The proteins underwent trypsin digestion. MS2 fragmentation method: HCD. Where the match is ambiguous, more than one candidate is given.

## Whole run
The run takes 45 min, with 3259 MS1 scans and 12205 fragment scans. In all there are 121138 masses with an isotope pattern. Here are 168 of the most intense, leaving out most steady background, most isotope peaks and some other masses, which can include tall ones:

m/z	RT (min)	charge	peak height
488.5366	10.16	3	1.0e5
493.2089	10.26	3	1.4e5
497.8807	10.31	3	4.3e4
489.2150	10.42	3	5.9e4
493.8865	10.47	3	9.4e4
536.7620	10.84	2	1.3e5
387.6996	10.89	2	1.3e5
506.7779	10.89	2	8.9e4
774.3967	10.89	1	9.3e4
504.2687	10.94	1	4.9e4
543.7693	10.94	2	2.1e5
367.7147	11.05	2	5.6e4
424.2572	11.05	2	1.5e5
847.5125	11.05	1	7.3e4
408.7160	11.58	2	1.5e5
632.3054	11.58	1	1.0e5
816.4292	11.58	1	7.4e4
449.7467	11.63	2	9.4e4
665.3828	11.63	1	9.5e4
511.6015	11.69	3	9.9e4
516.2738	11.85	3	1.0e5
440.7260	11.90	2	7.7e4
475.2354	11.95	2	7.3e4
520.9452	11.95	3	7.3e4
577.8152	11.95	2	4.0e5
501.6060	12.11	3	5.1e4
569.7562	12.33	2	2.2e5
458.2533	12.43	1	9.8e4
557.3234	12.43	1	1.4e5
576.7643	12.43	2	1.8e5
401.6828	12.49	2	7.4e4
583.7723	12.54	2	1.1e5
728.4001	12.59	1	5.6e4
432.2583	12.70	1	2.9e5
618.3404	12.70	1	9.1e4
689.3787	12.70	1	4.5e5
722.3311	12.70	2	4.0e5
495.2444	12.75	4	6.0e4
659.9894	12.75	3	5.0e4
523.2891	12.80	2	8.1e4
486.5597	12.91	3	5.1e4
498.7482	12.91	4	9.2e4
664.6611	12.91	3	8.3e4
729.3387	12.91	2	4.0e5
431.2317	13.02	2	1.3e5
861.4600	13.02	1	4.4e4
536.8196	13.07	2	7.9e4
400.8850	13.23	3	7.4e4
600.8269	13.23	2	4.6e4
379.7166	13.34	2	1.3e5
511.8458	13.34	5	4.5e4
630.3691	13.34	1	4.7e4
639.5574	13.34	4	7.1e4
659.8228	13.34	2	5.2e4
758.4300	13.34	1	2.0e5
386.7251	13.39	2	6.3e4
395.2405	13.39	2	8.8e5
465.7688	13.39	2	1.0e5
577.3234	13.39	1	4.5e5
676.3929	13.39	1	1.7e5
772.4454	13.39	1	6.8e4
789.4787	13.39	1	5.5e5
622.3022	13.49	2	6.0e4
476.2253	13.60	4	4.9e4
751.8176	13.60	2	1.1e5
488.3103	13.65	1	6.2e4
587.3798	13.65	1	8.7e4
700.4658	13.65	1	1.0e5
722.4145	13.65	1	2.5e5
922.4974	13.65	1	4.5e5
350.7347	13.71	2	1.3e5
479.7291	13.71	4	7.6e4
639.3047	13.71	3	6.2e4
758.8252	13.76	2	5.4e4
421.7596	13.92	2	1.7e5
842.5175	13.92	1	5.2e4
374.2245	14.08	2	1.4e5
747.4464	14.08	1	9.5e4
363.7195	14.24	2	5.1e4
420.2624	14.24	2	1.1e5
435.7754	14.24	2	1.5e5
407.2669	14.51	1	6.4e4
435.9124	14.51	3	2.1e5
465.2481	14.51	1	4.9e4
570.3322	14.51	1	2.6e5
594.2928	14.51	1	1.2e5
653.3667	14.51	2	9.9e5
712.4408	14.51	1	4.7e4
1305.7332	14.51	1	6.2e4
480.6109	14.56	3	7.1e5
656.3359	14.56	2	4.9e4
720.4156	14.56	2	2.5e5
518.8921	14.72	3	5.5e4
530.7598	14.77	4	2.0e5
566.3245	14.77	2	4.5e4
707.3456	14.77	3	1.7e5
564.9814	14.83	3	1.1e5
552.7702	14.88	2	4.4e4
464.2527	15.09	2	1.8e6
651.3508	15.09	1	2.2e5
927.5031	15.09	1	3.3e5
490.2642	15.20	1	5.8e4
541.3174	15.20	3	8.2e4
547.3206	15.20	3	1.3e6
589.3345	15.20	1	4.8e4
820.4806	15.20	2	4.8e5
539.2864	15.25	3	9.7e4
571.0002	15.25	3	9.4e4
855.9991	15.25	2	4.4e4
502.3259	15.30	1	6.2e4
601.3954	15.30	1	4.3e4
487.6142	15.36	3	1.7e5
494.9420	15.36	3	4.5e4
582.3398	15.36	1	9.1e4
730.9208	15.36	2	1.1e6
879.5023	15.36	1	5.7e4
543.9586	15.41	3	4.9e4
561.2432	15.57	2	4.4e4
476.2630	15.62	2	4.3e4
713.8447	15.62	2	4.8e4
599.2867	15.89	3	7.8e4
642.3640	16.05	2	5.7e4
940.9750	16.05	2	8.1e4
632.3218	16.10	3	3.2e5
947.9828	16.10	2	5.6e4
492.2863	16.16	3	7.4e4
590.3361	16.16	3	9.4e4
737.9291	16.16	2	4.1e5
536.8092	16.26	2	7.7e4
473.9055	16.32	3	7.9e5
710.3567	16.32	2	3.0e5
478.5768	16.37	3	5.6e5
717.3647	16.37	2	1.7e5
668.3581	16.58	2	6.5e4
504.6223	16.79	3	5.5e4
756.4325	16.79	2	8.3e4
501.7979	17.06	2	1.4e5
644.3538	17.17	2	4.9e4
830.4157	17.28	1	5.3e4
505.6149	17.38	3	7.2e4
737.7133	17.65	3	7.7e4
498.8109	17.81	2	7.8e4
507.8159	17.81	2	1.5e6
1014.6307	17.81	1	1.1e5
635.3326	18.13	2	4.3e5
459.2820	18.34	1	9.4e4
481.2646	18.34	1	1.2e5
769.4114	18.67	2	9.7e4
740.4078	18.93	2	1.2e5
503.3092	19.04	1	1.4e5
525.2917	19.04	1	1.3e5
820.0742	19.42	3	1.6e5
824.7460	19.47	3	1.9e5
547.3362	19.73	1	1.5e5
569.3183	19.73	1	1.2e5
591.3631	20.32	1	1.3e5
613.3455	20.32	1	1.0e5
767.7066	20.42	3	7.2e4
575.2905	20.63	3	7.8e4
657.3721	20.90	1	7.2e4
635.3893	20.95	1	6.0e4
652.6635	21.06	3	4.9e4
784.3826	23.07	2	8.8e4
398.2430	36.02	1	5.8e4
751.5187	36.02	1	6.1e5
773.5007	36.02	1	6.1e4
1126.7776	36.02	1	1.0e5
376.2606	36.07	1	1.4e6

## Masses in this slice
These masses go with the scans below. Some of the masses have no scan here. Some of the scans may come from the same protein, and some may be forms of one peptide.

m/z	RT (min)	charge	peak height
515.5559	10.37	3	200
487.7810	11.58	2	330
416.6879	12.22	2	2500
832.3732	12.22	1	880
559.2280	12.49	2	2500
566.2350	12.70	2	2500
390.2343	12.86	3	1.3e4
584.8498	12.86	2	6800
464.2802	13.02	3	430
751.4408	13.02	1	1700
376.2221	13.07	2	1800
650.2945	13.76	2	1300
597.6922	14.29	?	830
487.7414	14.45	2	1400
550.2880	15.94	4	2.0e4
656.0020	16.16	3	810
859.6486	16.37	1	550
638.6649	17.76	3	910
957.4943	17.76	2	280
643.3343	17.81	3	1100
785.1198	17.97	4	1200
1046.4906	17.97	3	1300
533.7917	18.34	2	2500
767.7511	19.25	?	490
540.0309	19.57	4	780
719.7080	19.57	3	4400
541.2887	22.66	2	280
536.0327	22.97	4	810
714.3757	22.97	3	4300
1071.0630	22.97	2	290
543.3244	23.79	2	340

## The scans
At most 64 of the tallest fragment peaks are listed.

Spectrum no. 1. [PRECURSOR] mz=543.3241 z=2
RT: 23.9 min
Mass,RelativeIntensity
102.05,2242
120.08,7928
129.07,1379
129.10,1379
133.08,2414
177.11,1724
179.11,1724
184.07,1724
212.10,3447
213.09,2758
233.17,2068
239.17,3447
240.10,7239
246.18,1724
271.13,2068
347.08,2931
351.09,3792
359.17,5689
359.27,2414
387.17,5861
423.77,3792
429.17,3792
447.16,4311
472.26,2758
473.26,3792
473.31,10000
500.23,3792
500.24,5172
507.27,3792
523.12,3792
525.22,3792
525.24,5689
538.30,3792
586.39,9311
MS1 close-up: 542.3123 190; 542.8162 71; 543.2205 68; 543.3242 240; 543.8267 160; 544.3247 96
Proposed peptide: [Gln->pyro-Glu]-QQFLINLVK
Chance of being right: 0.99
Matched peaks: 120.08: F immonium, 129.10: y1-H2O+, 212.10: a2+, 240.10: b2+, 246.18: y2+, 359.17: a3+, 359.27: y3+, 387.17: b3+, 423.77: y7++, 472.26: a4+, 473.31: y4+, 500.24: b4+, 586.39: y5+

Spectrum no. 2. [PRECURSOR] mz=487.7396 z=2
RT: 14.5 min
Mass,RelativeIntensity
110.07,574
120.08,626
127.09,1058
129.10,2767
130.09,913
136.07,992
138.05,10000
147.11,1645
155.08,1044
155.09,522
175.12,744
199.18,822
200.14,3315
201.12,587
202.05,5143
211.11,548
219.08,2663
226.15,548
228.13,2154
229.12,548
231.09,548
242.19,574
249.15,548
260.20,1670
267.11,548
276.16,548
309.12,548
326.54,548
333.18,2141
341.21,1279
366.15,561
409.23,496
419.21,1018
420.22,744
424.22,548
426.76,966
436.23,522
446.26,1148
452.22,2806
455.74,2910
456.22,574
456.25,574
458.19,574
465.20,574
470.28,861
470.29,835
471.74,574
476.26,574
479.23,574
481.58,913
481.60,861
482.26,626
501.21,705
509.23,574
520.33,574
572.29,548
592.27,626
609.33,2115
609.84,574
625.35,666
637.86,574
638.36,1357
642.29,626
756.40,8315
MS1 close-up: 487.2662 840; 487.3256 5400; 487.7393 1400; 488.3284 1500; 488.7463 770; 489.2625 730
Proposed peptide: AM[Oxidation]FYIGEK
Chance of being right: 0.99
Matched peaks: 120.08: F immonium, 129.10: y1-H2O+, 130.09: y1-NH3+, 136.07: Y immonium, 147.11: y1+, 155.08: b2-CH4SO+, 219.08: b2+, 276.16: y2+, 333.18: y3+, 366.15: b3+, 420.22: y7-CH4SO++, 424.22: internal FYI, 446.26: y4+, 452.22: y7++, 455.74: prec-CH4SO++, 479.23: prec-NH3++, 609.33: y5+, 642.29: b5+, 756.40: y6+

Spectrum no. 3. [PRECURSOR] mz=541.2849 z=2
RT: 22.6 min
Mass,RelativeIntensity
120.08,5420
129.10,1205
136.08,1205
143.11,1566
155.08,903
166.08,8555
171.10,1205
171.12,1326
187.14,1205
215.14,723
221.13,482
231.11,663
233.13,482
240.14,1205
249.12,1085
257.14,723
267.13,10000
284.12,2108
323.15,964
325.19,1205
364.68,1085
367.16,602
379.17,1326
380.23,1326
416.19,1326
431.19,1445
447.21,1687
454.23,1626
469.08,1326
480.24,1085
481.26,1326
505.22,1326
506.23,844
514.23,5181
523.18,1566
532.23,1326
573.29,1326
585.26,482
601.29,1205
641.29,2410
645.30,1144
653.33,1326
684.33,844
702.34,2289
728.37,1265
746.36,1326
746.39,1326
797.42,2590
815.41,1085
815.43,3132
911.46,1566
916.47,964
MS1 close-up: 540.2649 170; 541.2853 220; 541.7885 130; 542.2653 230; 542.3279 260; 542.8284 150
Proposed peptide: VAPGEFTITF
Chance of being right: 0.99
Matched peaks: 120.08: F immonium, 155.08: internal PG, 166.08: y1+, 171.12: b2+, 249.12: y2-H2O+, 267.13: y2+, 284.12: internal PGE, 325.19: b4+, 431.19: internal PGEF, 454.23: b5+, 481.26: y4+, 601.29: b6+, 684.33: b7-H2O+, 702.34: b7+, 797.42: b8-H2O+, 815.43: b8+, 911.46: y8+, 916.47: b9+

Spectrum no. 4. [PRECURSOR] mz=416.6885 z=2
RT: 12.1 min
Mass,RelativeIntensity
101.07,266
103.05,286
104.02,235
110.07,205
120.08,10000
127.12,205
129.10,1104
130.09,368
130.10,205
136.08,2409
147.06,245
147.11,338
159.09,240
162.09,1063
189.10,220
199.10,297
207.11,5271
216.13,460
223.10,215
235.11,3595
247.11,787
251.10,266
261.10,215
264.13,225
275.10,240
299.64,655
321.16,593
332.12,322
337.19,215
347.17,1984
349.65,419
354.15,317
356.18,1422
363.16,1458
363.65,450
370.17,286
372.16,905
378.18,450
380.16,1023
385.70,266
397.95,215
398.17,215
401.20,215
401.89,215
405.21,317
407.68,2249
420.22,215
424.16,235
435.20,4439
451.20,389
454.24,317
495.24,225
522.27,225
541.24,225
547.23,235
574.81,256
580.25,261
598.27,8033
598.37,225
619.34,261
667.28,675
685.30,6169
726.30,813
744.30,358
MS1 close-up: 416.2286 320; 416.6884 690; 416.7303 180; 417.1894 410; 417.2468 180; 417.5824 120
Proposed peptide: FSYGGC[Propionamide]K
Chance of being right: 0.90
Matched peaks: 120.08: F immonium, 129.10: y1-H2O+, 130.09: y1-NH3+, 136.08: Y immonium, 147.11: y1+, 207.11: a2+, 235.11: b2+, 299.64: y5++, 321.16: y2+, 378.18: y3+, 380.16: b3-H2O+, 398.17: b3+, 407.68: prec-H2O++, 435.20: y4+, 598.27: y5+, 667.28: y6-H2O+, 685.30: y6+

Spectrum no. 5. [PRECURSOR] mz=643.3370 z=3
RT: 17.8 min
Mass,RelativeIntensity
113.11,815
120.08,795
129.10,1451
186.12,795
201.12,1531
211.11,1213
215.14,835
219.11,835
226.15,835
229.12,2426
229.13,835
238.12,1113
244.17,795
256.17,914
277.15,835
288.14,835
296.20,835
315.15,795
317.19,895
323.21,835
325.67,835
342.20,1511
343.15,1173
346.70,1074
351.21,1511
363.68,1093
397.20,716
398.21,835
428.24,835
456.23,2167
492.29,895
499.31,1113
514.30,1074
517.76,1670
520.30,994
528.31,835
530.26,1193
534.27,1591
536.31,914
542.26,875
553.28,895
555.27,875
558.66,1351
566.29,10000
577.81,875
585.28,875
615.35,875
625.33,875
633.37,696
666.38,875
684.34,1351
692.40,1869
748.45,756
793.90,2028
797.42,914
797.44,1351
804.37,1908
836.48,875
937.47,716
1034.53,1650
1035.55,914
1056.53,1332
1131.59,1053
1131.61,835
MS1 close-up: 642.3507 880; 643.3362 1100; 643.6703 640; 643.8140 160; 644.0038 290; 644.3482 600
Proposed peptide: EVIPAC[Propionamide]LPPPNYM[Oxidation]VAAR
Chance of being right: 0.75
Matched peaks: 201.12: a2+, 211.11: b2-H2O+, 229.12: b2+, 229.13: y2-NH3+, 317.19: y3+, 342.20: b3+, 363.68: y6++, 456.23: internal IPAC[Propionamide], 492.29: b5-H2O+, 517.76: y9++, 566.29: y10++, 684.34: b6+, 793.90: y14++, 797.42: b7+, 937.47: y8+, 1034.53: y9+

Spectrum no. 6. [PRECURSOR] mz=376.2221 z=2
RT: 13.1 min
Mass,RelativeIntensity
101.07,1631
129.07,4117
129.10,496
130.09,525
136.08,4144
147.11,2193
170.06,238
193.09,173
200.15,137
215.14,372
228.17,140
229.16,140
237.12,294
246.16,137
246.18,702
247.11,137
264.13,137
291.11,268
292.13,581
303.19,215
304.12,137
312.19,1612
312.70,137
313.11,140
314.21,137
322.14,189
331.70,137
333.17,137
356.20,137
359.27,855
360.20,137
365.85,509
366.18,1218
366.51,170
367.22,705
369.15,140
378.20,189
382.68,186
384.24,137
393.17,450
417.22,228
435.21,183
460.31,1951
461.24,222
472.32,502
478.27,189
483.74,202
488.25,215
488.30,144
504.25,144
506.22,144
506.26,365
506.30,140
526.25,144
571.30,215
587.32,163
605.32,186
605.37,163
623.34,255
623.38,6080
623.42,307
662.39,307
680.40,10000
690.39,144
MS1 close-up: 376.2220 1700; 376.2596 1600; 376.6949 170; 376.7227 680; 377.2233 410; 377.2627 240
Proposed peptide: AGYTLVK
Chance of being right: 0.99
Matched peaks: 101.07: a2+, 129.07: b2+, 129.10: y1-H2O+, 130.09: y1-NH3+, 136.08: Y immonium, 147.11: y1+, 215.14: internal TL, 228.17: y2-H2O+, 229.16: y2-NH3+, 246.18: y2+, 264.13: a3+, 292.13: b3+, 303.19: y5-H2O++, 312.19: y5++, 314.21: internal TLV, 331.70: y6-H2O++, 359.27: y3+, 367.22: prec-H2O++, 378.20: internal YTL, 393.17: b4+, 460.31: y4+, 478.27: a5+, 488.25: b5-H2O+, 506.26: b5+, 587.32: b6-H2O+, 605.32: b6+, 605.37: y5-H2O+, 623.38: y5+, 662.39: y6-H2O+, 680.40: y6+

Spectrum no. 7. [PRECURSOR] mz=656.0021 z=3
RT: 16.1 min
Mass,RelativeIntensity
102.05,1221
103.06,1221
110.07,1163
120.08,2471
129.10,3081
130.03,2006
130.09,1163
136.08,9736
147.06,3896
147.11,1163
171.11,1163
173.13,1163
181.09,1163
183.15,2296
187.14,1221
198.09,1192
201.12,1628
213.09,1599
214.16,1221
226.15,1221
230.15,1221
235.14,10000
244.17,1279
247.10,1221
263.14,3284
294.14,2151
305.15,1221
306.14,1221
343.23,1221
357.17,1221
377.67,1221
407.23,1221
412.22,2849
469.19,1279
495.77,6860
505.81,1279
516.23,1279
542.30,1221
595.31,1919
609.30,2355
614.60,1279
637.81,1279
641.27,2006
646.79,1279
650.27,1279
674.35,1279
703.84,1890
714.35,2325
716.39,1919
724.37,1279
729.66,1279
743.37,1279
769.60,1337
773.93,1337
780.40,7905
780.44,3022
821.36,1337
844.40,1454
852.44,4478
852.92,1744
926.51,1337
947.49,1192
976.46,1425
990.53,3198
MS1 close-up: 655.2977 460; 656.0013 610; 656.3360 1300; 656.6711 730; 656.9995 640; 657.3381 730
Proposed peptide: VYPTVNC[Propionamide]QPLGQTSLM[Oxidation]K
Chance of being right: 0.75
Matched peaks: 129.10: y1-H2O+, 130.09: y1-NH3+, 136.08: Y immonium, 147.11: y1+, 171.11: internal LG, 173.13: internal TV-CO, 201.12: internal TV, 230.15: y2-CH4SO+, 235.14: a2+, 263.14: b2+, 294.14: y2+, 407.23: y3+, 412.22: internal PTVN, 495.77: y9++, 542.30: b5-H2O+, 595.31: y5+, 637.81: y11-H2O++, 674.35: b6+, 703.84: y12++, 780.40: y7+, 852.44: y15++, 976.46: b8+, 990.53: y9+

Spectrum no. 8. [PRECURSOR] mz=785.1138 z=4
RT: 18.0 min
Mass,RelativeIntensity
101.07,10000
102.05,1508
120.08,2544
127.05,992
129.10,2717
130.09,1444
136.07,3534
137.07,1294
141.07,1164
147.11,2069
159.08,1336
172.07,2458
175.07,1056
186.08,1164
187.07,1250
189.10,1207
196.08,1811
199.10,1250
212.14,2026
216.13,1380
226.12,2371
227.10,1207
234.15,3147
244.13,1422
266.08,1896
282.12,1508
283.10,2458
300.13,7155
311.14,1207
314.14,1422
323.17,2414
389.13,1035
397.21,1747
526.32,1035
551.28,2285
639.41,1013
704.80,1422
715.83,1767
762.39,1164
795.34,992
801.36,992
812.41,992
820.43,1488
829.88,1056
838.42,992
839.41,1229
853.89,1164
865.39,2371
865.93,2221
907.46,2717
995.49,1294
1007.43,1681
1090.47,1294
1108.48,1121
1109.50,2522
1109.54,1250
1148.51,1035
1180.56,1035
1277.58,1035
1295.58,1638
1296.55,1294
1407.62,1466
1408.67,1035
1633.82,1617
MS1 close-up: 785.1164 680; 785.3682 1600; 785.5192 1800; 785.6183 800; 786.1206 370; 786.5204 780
Proposed peptide: NGQPESEDKYGTTPPQLDADSSYFLYSK
Chance of being right: 0.99
Matched peaks: 101.07: Q immonium, 120.08: F immonium, 130.09: y1-NH3+, 136.07: Y immonium, 141.07: internal GT-H2O, 147.11: y1+, 159.08: internal GT, 172.07: b2+, 175.07: internal SS, 187.07: internal DA, 199.10: y3++, 216.13: y2-H2O+, 234.15: y2+, 244.13: internal DK, 282.12: b3-H2O+, 283.10: b3-NH3+, 300.13: b3+, 311.14: internal YF, 314.14: internal PES, 389.13: internal DADS, 397.21: y3+, 551.28: internal PPQLD, 801.36: b15++, 820.43: y6+, 865.39: b16++, 865.93: y15++, 907.46: y7+, 995.49: y18++, 1109.50: y9+, 1148.51: b10+, 1180.56: y10+, 1277.58: y11-H2O+, 1295.58: y11+, 1407.62: b13+, 1408.67: y12+

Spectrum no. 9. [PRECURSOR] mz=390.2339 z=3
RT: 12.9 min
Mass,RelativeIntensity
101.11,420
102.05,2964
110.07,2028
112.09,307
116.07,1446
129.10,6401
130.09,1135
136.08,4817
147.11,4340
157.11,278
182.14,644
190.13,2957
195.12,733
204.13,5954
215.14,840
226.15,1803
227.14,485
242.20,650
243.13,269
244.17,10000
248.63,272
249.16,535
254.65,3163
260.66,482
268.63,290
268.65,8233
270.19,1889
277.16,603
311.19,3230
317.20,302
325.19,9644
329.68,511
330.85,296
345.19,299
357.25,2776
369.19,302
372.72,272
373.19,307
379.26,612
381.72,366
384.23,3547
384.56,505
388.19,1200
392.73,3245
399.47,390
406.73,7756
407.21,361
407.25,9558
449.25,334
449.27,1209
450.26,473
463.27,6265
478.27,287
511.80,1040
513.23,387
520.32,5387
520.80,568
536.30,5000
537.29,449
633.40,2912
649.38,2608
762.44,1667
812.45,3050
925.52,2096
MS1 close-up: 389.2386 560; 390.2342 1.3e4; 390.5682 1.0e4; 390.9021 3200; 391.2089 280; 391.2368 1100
Proposed peptide: RIHELYLPK
Chance of being right: 0.99
Matched peaks: 101.11: K immonium, 102.05: E immonium, 110.07: H immonium, 112.09: R-NH3 immonium, 129.10: y1-H2O+, 130.09: y1-NH3+, 136.08: Y immonium, 147.11: y1+, 195.12: b3-H2O++, 204.13: b3++, 215.14: internal EL-CO, 226.15: y2-H2O+, 227.14: y2-NH3+, 242.20: a2+, 243.13: internal EL, 244.17: y2+, 249.16: internal LY-CO, 260.66: y4++, 268.65: b4++, 270.19: b2+, 277.16: internal LY, 317.20: y5++, 325.19: b5++, 357.25: y3+, 372.72: y6-H2O++, 379.26: a3+, 381.72: y6++, 384.23: prec-H2O+++, 384.56: prec-NH3+++, 406.73: b6++, 407.25: b3+, 450.26: y7++, 463.27: b7++, 511.80: b8++, 520.32: y4+, 536.30: b4+, 633.40: y5+, 649.38: b5+, 762.44: y6+, 812.45: b6+, 925.52: b7+

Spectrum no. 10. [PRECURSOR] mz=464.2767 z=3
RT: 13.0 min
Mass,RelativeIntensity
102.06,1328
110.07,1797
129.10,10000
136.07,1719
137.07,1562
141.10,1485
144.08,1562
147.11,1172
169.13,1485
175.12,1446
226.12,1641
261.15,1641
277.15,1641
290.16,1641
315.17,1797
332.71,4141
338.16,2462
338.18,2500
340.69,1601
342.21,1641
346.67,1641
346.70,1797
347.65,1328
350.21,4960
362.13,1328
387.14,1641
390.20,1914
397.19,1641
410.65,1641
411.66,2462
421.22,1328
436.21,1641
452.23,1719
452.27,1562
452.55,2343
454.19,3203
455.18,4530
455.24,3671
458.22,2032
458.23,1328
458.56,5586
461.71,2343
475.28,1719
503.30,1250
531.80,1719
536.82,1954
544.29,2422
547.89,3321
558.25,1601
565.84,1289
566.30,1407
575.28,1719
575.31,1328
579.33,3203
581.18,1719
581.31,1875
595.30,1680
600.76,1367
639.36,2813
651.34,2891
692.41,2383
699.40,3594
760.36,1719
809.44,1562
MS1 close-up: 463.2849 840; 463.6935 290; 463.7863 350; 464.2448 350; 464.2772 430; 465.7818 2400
Proposed peptide: LKEAHLPVIENK
Chance of being right: 0.99
Matched peaks: 102.06: E immonium, 110.07: H immonium, 129.10: y1-H2O+, 147.11: y1+, 290.16: b5++, 346.70: b6++, 350.21: y6++, 390.20: y3+, 475.28: y8++, 565.84: b10++, 566.30: y10-H2O++, 575.31: y10++, 579.33: b5+, 639.36: y11++, 692.41: b6+, 699.40: y6+

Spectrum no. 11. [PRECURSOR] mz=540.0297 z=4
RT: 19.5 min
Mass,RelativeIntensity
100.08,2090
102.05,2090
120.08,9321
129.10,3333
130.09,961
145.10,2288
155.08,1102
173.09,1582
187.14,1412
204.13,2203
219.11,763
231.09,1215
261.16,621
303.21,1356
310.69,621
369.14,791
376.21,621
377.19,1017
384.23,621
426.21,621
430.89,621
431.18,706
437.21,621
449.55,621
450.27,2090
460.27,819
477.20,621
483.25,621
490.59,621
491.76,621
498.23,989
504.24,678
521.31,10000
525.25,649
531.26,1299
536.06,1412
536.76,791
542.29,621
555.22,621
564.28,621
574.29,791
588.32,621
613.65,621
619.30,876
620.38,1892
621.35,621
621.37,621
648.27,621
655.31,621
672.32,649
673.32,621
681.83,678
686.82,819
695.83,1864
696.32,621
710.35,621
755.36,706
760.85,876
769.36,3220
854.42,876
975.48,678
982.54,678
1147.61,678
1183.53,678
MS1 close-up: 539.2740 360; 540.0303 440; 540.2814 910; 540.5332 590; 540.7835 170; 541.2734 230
Proposed peptide: ATEEQLKTVM[Oxidation]ENFVAFVGK
Chance of being right: 0.99
Matched peaks: 120.08: F immonium, 129.10: y1-H2O+, 145.10: a2+, 155.08: b2-H2O+, 173.09: b2+, 204.13: y2+, 219.11: internal AF, 261.16: y5++, 310.69: y6++, 431.18: b4+, 450.27: y4+, 477.20: internal TVM[Oxidation]E, 491.76: b9-H2O++, 521.31: y5+, 574.29: b10++, 620.38: y6+, 672.32: b6+, 686.82: b12-H2O++, 695.83: b12++, 760.85: b13-NH3++, 769.36: b13++, 854.42: b15++

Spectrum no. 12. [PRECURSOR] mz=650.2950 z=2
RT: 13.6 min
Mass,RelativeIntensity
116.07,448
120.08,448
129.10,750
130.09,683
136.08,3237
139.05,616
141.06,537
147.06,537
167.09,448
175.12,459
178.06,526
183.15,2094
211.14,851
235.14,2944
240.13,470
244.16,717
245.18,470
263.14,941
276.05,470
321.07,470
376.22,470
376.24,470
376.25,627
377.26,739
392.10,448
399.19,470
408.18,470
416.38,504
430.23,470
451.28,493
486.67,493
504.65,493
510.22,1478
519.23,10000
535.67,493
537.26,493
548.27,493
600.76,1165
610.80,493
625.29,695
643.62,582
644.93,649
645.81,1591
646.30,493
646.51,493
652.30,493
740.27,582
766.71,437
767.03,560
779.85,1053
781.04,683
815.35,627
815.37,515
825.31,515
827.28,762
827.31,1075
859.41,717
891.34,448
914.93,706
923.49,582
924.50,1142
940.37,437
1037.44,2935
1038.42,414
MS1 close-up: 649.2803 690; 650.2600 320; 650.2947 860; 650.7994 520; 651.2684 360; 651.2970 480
Proposed peptide: VYPLSSC[Propionamide]C[Carbamidomethyl]GDK
Chance of being right: 0.70
Matched peaks: 130.09: y1-NH3+, 136.08: Y immonium, 183.15: internal PL-CO, 211.14: internal PL, 235.14: a2+, 263.14: b2+, 392.10: internal C[Propionamide]C[Carbamidomethyl]G, 510.22: y9-H2O++, 519.23: y9++, 600.76: y10++, 740.27: y6+, 827.31: y7+, 940.37: y8+, 1037.44: y9+, 1038.42: b9+

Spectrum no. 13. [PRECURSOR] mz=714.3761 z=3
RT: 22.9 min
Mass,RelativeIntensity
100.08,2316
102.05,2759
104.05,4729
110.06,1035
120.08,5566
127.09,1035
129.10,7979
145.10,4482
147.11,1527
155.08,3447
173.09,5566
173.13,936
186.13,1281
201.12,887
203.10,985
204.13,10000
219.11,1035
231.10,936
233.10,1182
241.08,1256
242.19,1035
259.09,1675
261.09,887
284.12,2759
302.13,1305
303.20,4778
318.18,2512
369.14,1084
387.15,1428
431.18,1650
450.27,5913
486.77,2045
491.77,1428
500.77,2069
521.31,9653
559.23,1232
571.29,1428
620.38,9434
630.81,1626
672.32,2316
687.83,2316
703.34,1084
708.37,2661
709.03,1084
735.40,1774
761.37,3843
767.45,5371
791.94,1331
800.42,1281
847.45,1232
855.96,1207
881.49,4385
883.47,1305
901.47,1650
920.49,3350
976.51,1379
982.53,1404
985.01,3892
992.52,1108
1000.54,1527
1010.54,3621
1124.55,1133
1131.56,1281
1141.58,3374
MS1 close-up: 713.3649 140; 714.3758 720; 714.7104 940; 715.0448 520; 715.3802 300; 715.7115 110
Compared with scan 11, this peptide measures about 15.98 Da lighter. Shared peaks include that scan's b2+, b4+, b6+, y2+, y4+, y5+ and y6+. Shifted by that mass, divided by the ion's charge: that scan's b12++ to 687.83, b13++ to 761.37.
Proposed peptide: ATEEQLKTVMENFVAFVGK
Chance of being right: 0.99
Matched peaks: 102.05: E immonium, 104.05: M immonium, 120.08: F immonium, 129.10: y1-H2O+, 145.10: a2+, 147.11: y1+, 155.08: b2-H2O+, 173.09: b2+, 186.13: y2-H2O+, 203.10: internal TE-CO, 204.13: y2+, 219.11: internal AF, 231.10: internal TE, 233.10: internal ME-CO, 241.08: internal EE-H2O, 242.19: internal LK, 259.09: internal EE, 261.09: internal ME, 284.12: b3-H2O+, 302.13: b3+, 303.20: y3+, 318.18: internal FVA, 369.14: internal EEQ-H2O, 387.15: internal EEQ, 431.18: b4+, 450.27: y4+, 491.77: b9-H2O++, 500.77: b9++, 521.31: y5+, 559.23: b5+, 571.29: y10++, 620.38: y6+, 630.81: b11++, 672.32: b6+, 687.83: b12++, 708.37: prec-H2O+++, 735.40: y13++, 761.37: b13++, 767.45: y7+, 791.94: y14++, 800.42: b7+, 847.45: y15-NH3++, 855.96: y15++, 881.49: y8+, 901.47: b8+, 920.49: y16++, 976.51: y17-NH3++, 982.53: b9-H2O+, 985.01: y17++, 992.52: y9-H2O+, 1000.54: b9+, 1010.54: y9+, 1124.55: y10-NH3+, 1131.56: b10+, 1141.58: y10+

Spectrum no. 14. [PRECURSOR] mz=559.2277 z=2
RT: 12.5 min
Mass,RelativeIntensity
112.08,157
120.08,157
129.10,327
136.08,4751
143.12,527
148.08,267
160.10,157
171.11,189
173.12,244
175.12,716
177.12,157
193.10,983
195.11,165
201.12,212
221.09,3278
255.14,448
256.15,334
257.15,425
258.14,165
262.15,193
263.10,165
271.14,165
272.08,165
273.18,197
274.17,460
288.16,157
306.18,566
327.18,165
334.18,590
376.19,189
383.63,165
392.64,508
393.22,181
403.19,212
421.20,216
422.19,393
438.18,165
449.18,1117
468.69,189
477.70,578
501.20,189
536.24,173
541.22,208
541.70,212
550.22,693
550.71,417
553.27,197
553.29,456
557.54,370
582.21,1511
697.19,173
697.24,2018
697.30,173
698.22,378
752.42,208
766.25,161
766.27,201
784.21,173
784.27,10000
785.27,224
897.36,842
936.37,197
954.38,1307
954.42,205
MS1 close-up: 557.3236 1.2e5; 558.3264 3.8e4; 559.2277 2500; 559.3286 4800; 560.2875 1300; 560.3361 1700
Proposed peptide: YGLSDC[Carbamidomethyl]C[Carbamidomethyl]SR
Chance of being right: 0.99
Matched peaks: 136.08: Y immonium, 175.12: y1+, 193.10: a2+, 201.12: internal LS, 221.09: b2+, 258.14: internal GLS, 262.15: y2+, 306.18: a3+, 334.18: b3+, 383.63: y6-H2O++, 392.64: y6++, 403.19: b4-H2O+, 422.19: y3+, 449.18: y7++, 468.69: y8-H2O++, 477.70: y8++, 536.24: b5+, 550.22: prec-H2O++, 550.71: prec-NH3++, 582.21: y4+, 697.24: y5+, 766.25: y6-H2O+, 784.27: y6+, 897.36: y7+, 936.37: y8-H2O+, 954.38: y8+

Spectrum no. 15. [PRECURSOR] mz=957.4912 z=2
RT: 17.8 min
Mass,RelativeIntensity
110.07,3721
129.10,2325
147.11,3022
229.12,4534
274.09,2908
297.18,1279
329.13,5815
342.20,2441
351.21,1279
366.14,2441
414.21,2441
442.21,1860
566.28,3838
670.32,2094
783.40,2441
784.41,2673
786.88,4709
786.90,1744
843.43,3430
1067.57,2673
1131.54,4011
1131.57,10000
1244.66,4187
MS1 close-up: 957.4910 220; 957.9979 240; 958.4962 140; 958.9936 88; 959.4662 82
Proposed peptide: EVIPAC[Carbamidomethyl]LPPPNYM[Oxidation]VAAR
Chance of being right: 0.90
Matched peaks: 229.12: b2+, 329.13: internal PAC[Carbamidomethyl], 342.20: b3+, 442.21: internal IPAC[Carbamidomethyl], 566.28: y10++, 670.32: b6+, 783.40: b7+, 786.88: y14++, 843.43: y15++, 1131.57: y10+, 1244.66: y11+

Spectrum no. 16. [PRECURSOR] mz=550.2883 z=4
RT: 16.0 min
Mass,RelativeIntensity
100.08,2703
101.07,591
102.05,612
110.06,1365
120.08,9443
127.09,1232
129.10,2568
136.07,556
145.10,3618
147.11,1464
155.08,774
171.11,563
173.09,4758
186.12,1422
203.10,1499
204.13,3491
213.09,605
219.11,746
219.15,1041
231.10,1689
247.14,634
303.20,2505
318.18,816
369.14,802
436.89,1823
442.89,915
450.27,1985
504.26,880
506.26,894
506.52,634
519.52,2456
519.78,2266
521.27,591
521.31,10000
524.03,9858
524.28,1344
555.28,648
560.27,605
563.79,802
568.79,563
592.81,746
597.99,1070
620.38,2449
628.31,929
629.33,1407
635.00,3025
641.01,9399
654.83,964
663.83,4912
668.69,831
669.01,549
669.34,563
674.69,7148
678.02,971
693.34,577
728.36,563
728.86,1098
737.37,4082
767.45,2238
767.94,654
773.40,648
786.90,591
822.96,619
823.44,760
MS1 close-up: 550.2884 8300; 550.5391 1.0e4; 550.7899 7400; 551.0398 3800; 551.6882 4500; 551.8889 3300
Proposed peptide: ATEEQLK[Carbamidomethyl]TVMENFVAFVGK
Chance of being right: 0.10
Could also be: ATE[Carbamidomethyl]EQLKTVMENFVAFVGK, probability 0.10; ATEE[Carbamidomethyl]QLKTVMENFVAFVGK, probability 0.10; ATEEQLKTVME[Carbamidomethyl]NFVAFVGK, probability 0.05
Matched peaks under the best match: 101.07: Q immonium, 102.05: E immonium, 120.08: F immonium, 129.10: y1-H2O+, 145.10: a2+, 147.11: y1+, 155.08: b2-H2O+, 173.09: b2+, 186.12: y2-H2O+, 204.13: y2+, 303.20: y3+, 450.27: y4+, 521.31: y5+, 620.38: y6+, 767.45: y7+

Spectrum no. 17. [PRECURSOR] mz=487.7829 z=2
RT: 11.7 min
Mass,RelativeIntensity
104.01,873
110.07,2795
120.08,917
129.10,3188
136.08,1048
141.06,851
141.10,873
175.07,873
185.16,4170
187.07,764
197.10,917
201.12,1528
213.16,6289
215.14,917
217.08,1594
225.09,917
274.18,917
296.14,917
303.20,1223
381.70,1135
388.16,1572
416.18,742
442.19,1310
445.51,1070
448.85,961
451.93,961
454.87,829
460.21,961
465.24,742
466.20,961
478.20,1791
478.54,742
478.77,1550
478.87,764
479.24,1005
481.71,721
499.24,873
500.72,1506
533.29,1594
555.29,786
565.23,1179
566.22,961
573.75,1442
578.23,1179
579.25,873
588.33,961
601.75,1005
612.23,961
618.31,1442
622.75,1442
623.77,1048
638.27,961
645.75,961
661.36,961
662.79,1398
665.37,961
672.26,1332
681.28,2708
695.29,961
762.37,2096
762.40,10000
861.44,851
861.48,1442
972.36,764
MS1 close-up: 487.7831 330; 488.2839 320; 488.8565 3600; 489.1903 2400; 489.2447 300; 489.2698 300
Proposed peptide: LVTQTEGVK
Chance of being right: 0.85
Matched peaks: 129.10: y1-H2O+, 185.16: a2+, 213.16: b2+, 303.20: y3+, 381.70: y7++, 416.18: internal QTEG, 460.21: internal TQTE, 478.77: prec-H2O++, 533.29: y5+, 661.36: y6+, 762.40: y7+

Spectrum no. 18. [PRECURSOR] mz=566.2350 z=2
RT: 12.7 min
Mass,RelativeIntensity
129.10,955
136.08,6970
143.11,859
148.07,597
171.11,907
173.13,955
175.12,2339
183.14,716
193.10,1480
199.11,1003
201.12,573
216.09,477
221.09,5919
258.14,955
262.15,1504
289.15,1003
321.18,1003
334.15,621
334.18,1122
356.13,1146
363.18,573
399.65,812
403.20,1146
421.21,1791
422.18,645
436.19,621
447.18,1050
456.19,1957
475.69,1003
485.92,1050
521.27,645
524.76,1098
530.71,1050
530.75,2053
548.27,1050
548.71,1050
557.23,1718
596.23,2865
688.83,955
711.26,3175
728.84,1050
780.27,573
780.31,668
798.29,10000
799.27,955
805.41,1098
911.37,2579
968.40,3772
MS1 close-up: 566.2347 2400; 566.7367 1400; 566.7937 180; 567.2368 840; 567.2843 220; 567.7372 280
Relative to scan 14, this peptide measures about 14.01 Da heavier. Shared peaks include scan 14's b2+, b3+, y1+, y2+ and y3+. Shifted by that mass, divided by the ion's charge: scan 14's y4+ to 596.23, y5+ to 711.26, y6+ to 798.29, y6++ to 399.65, y7+ to 911.37.
Proposed peptide: YGLSDC[Propionamide]C[Carbamidomethyl]SR
Chance of being right: 0.90
Matched peaks: 136.08: Y immonium, 175.12: y1+, 193.10: a2+, 221.09: b2+, 258.14: internal GLS, 262.15: y2+, 334.18: b3+, 356.13: y5++, 399.65: y6++, 403.20: b4-H2O+, 421.21: b4+, 422.18: y3+, 447.18: y7-H2O++, 456.19: y7++, 475.69: y8-H2O++, 557.23: prec-H2O++, 596.23: y4+, 711.26: y5+, 780.27: y6-H2O+, 798.29: y6+, 911.37: y7+, 968.40: y8+

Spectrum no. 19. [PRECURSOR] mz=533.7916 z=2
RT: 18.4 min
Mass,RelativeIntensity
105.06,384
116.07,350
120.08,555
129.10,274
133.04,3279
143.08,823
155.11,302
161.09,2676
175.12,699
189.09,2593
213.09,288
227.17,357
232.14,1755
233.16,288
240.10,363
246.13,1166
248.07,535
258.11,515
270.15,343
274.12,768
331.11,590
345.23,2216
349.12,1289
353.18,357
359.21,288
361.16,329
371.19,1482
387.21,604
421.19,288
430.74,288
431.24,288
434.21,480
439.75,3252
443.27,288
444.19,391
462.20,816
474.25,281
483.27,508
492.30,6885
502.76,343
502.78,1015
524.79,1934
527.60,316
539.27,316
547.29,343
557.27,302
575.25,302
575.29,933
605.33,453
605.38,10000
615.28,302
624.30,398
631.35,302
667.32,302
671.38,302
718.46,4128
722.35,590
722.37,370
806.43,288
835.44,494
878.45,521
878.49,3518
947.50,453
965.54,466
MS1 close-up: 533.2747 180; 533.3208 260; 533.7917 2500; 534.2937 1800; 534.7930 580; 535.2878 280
Proposed peptide: TSC[Carbamidomethyl]LLFLGR
Chance of being right: 0.99
Matched peaks: 120.08: F immonium, 133.04: C(cam) immonium, 161.09: a2+, 175.12: y1+, 189.09: b2+, 232.14: y2+, 246.13: internal C[Carbamidomethyl]L-CO, 248.07: internal SC[Carbamidomethyl], 274.12: internal C[Carbamidomethyl]L, 331.11: b3-H2O+, 345.23: y3+, 349.12: b3+, 361.16: internal SC[Carbamidomethyl]L, 387.21: internal C[Carbamidomethyl]LL, 431.24: y7-NH3++, 434.21: a4+, 439.75: y7++, 444.19: b4-H2O+, 462.20: b4+, 474.25: y8-H2O++, 483.27: y8++, 492.30: y4+, 524.79: prec-H2O++, 557.27: b5-H2O+, 575.29: b5+, 605.38: y5+, 718.46: y6+, 722.35: b6+, 835.44: b7+, 878.49: y7+, 947.50: y8-H2O+, 965.54: y8+

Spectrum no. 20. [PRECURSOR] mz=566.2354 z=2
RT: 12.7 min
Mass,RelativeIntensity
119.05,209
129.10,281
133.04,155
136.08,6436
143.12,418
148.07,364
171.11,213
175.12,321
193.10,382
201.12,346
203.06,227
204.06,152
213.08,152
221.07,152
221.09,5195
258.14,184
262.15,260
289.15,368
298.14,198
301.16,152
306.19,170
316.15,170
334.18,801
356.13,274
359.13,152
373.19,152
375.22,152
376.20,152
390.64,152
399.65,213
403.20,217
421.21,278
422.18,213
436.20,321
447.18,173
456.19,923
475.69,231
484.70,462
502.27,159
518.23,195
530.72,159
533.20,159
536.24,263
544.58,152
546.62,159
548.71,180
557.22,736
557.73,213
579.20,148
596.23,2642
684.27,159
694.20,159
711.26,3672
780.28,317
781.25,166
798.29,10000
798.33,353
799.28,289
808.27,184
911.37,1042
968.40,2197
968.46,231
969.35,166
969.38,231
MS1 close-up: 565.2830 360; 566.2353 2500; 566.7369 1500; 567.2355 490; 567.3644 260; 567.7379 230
Same precursor as scan 18 and at about the same time. A modification may sit on another residue here, which would move the fragments between the two sites. Shared peaks include that scan's y4+, y5+, y5++, y6+, y6++, y7+, y7++ and y8+.
Proposed peptide: YGLSDC[Carbamidomethyl]C[Propionamide]SR
Chance of being right: 0.75
Matched peaks: 136.08: Y immonium, 143.12: internal GL-CO, 171.11: internal GL, 175.12: y1+, 193.10: a2+, 201.12: internal LS, 221.09: b2+, 258.14: internal GLS, 262.15: y2+, 334.18: b3+, 356.13: y5++, 390.64: y6-H2O++, 399.65: y6++, 403.20: b4-H2O+, 421.21: b4+, 436.20: y3+, 447.18: y7-H2O++, 456.19: y7++, 475.69: y8-H2O++, 484.70: y8++, 518.23: b5-H2O+, 536.24: b5+, 557.22: prec-H2O++, 579.20: y4-NH3+, 596.23: y4+, 711.26: y5+, 780.28: y6-H2O+, 781.25: y6-NH3+, 798.29: y6+, 911.37: y7+, 968.40: y8+

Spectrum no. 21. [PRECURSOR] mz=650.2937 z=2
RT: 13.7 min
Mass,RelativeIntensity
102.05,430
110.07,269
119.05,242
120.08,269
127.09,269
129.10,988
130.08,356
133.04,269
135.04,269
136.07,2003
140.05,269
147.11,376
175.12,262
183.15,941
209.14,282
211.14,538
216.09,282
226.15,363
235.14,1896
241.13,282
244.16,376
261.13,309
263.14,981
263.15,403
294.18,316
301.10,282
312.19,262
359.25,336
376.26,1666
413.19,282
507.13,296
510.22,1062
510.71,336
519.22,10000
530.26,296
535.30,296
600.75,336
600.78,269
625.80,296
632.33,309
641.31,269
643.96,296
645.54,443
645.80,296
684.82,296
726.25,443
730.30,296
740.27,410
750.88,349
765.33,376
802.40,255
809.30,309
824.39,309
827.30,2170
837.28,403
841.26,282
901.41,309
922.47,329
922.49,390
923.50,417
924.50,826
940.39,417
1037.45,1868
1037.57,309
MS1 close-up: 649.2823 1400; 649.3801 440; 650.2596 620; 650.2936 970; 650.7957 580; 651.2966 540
Proposed peptide: VYPLSSC[Propionamide]C[Carbamidomethyl]GDK
Chance of being right: 0.70
Matched peaks: 129.10: y1-H2O+, 130.08: y1-NH3+, 133.04: C(cam) immonium, 136.07: Y immonium, 147.11: y1+, 183.15: internal PL-CO, 211.14: internal PL, 235.14: a2+, 263.14: b2+, 507.13: internal C[Propionamide]C[Carbamidomethyl]GD, 510.22: y9-H2O++, 510.71: y9-NH3++, 519.22: y9++, 600.75: y10++, 740.27: y6+, 809.30: y7-H2O+, 827.30: y7+, 940.39: y8+, 1037.45: y9+

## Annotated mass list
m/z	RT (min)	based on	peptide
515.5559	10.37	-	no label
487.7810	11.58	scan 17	LVTQTEGVK
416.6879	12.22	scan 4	FSYGGC[Propionamide]K
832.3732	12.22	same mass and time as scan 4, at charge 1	FSYGGC[Propionamide]K
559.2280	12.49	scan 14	YGLSDC[Carbamidomethyl]C[Carbamidomethyl]SR
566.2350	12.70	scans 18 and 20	YGLSDC[Propionamide]C[Carbamidomethyl]SR
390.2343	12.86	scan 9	RIHELYLPK
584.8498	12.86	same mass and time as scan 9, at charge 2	RIHELYLPK
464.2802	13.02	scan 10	LKEAHLPVIENK
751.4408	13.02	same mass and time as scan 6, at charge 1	AGYTLVK
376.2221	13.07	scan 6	AGYTLVK
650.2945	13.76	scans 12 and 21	VYPLSSC[Propionamide]C[Carbamidomethyl]GDK (uncertain)
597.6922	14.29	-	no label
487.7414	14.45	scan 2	AM[Oxidation]FYIGEK
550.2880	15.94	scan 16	ATEEQLK[Carbamidomethyl]TVMENFVAFVGK (only a guess)
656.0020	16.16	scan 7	VYPTVNC[Propionamide]QPLGQTSLM[Oxidation]K (uncertain)
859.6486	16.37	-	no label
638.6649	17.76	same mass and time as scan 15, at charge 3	EVIPAC[Carbamidomethyl]LPPPNYM[Oxidation]VAAR
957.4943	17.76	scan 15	EVIPAC[Carbamidomethyl]LPPPNYM[Oxidation]VAAR
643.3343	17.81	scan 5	EVIPAC[Propionamide]LPPPNYM[Oxidation]VAAR (uncertain)
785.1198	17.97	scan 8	NGQPESEDKYGTTPPQLDADSSYFLYSK
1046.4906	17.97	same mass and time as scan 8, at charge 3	NGQPESEDKYGTTPPQLDADSSYFLYSK
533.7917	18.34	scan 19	TSC[Carbamidomethyl]LLFLGR
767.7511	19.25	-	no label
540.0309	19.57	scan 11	ATEEQLKTVM[Oxidation]ENFVAFVGK
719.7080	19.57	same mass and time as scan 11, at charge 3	ATEEQLKTVM[Oxidation]ENFVAFVGK
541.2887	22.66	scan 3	VAPGEFTITF
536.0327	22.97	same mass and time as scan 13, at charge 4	ATEEQLKTVMENFVAFVGK
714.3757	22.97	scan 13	ATEEQLKTVMENFVAFVGK
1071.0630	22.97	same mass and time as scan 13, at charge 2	ATEEQLKTVMENFVAFVGK
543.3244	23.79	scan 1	[Gln->pyro-Glu]-QQFLINLVK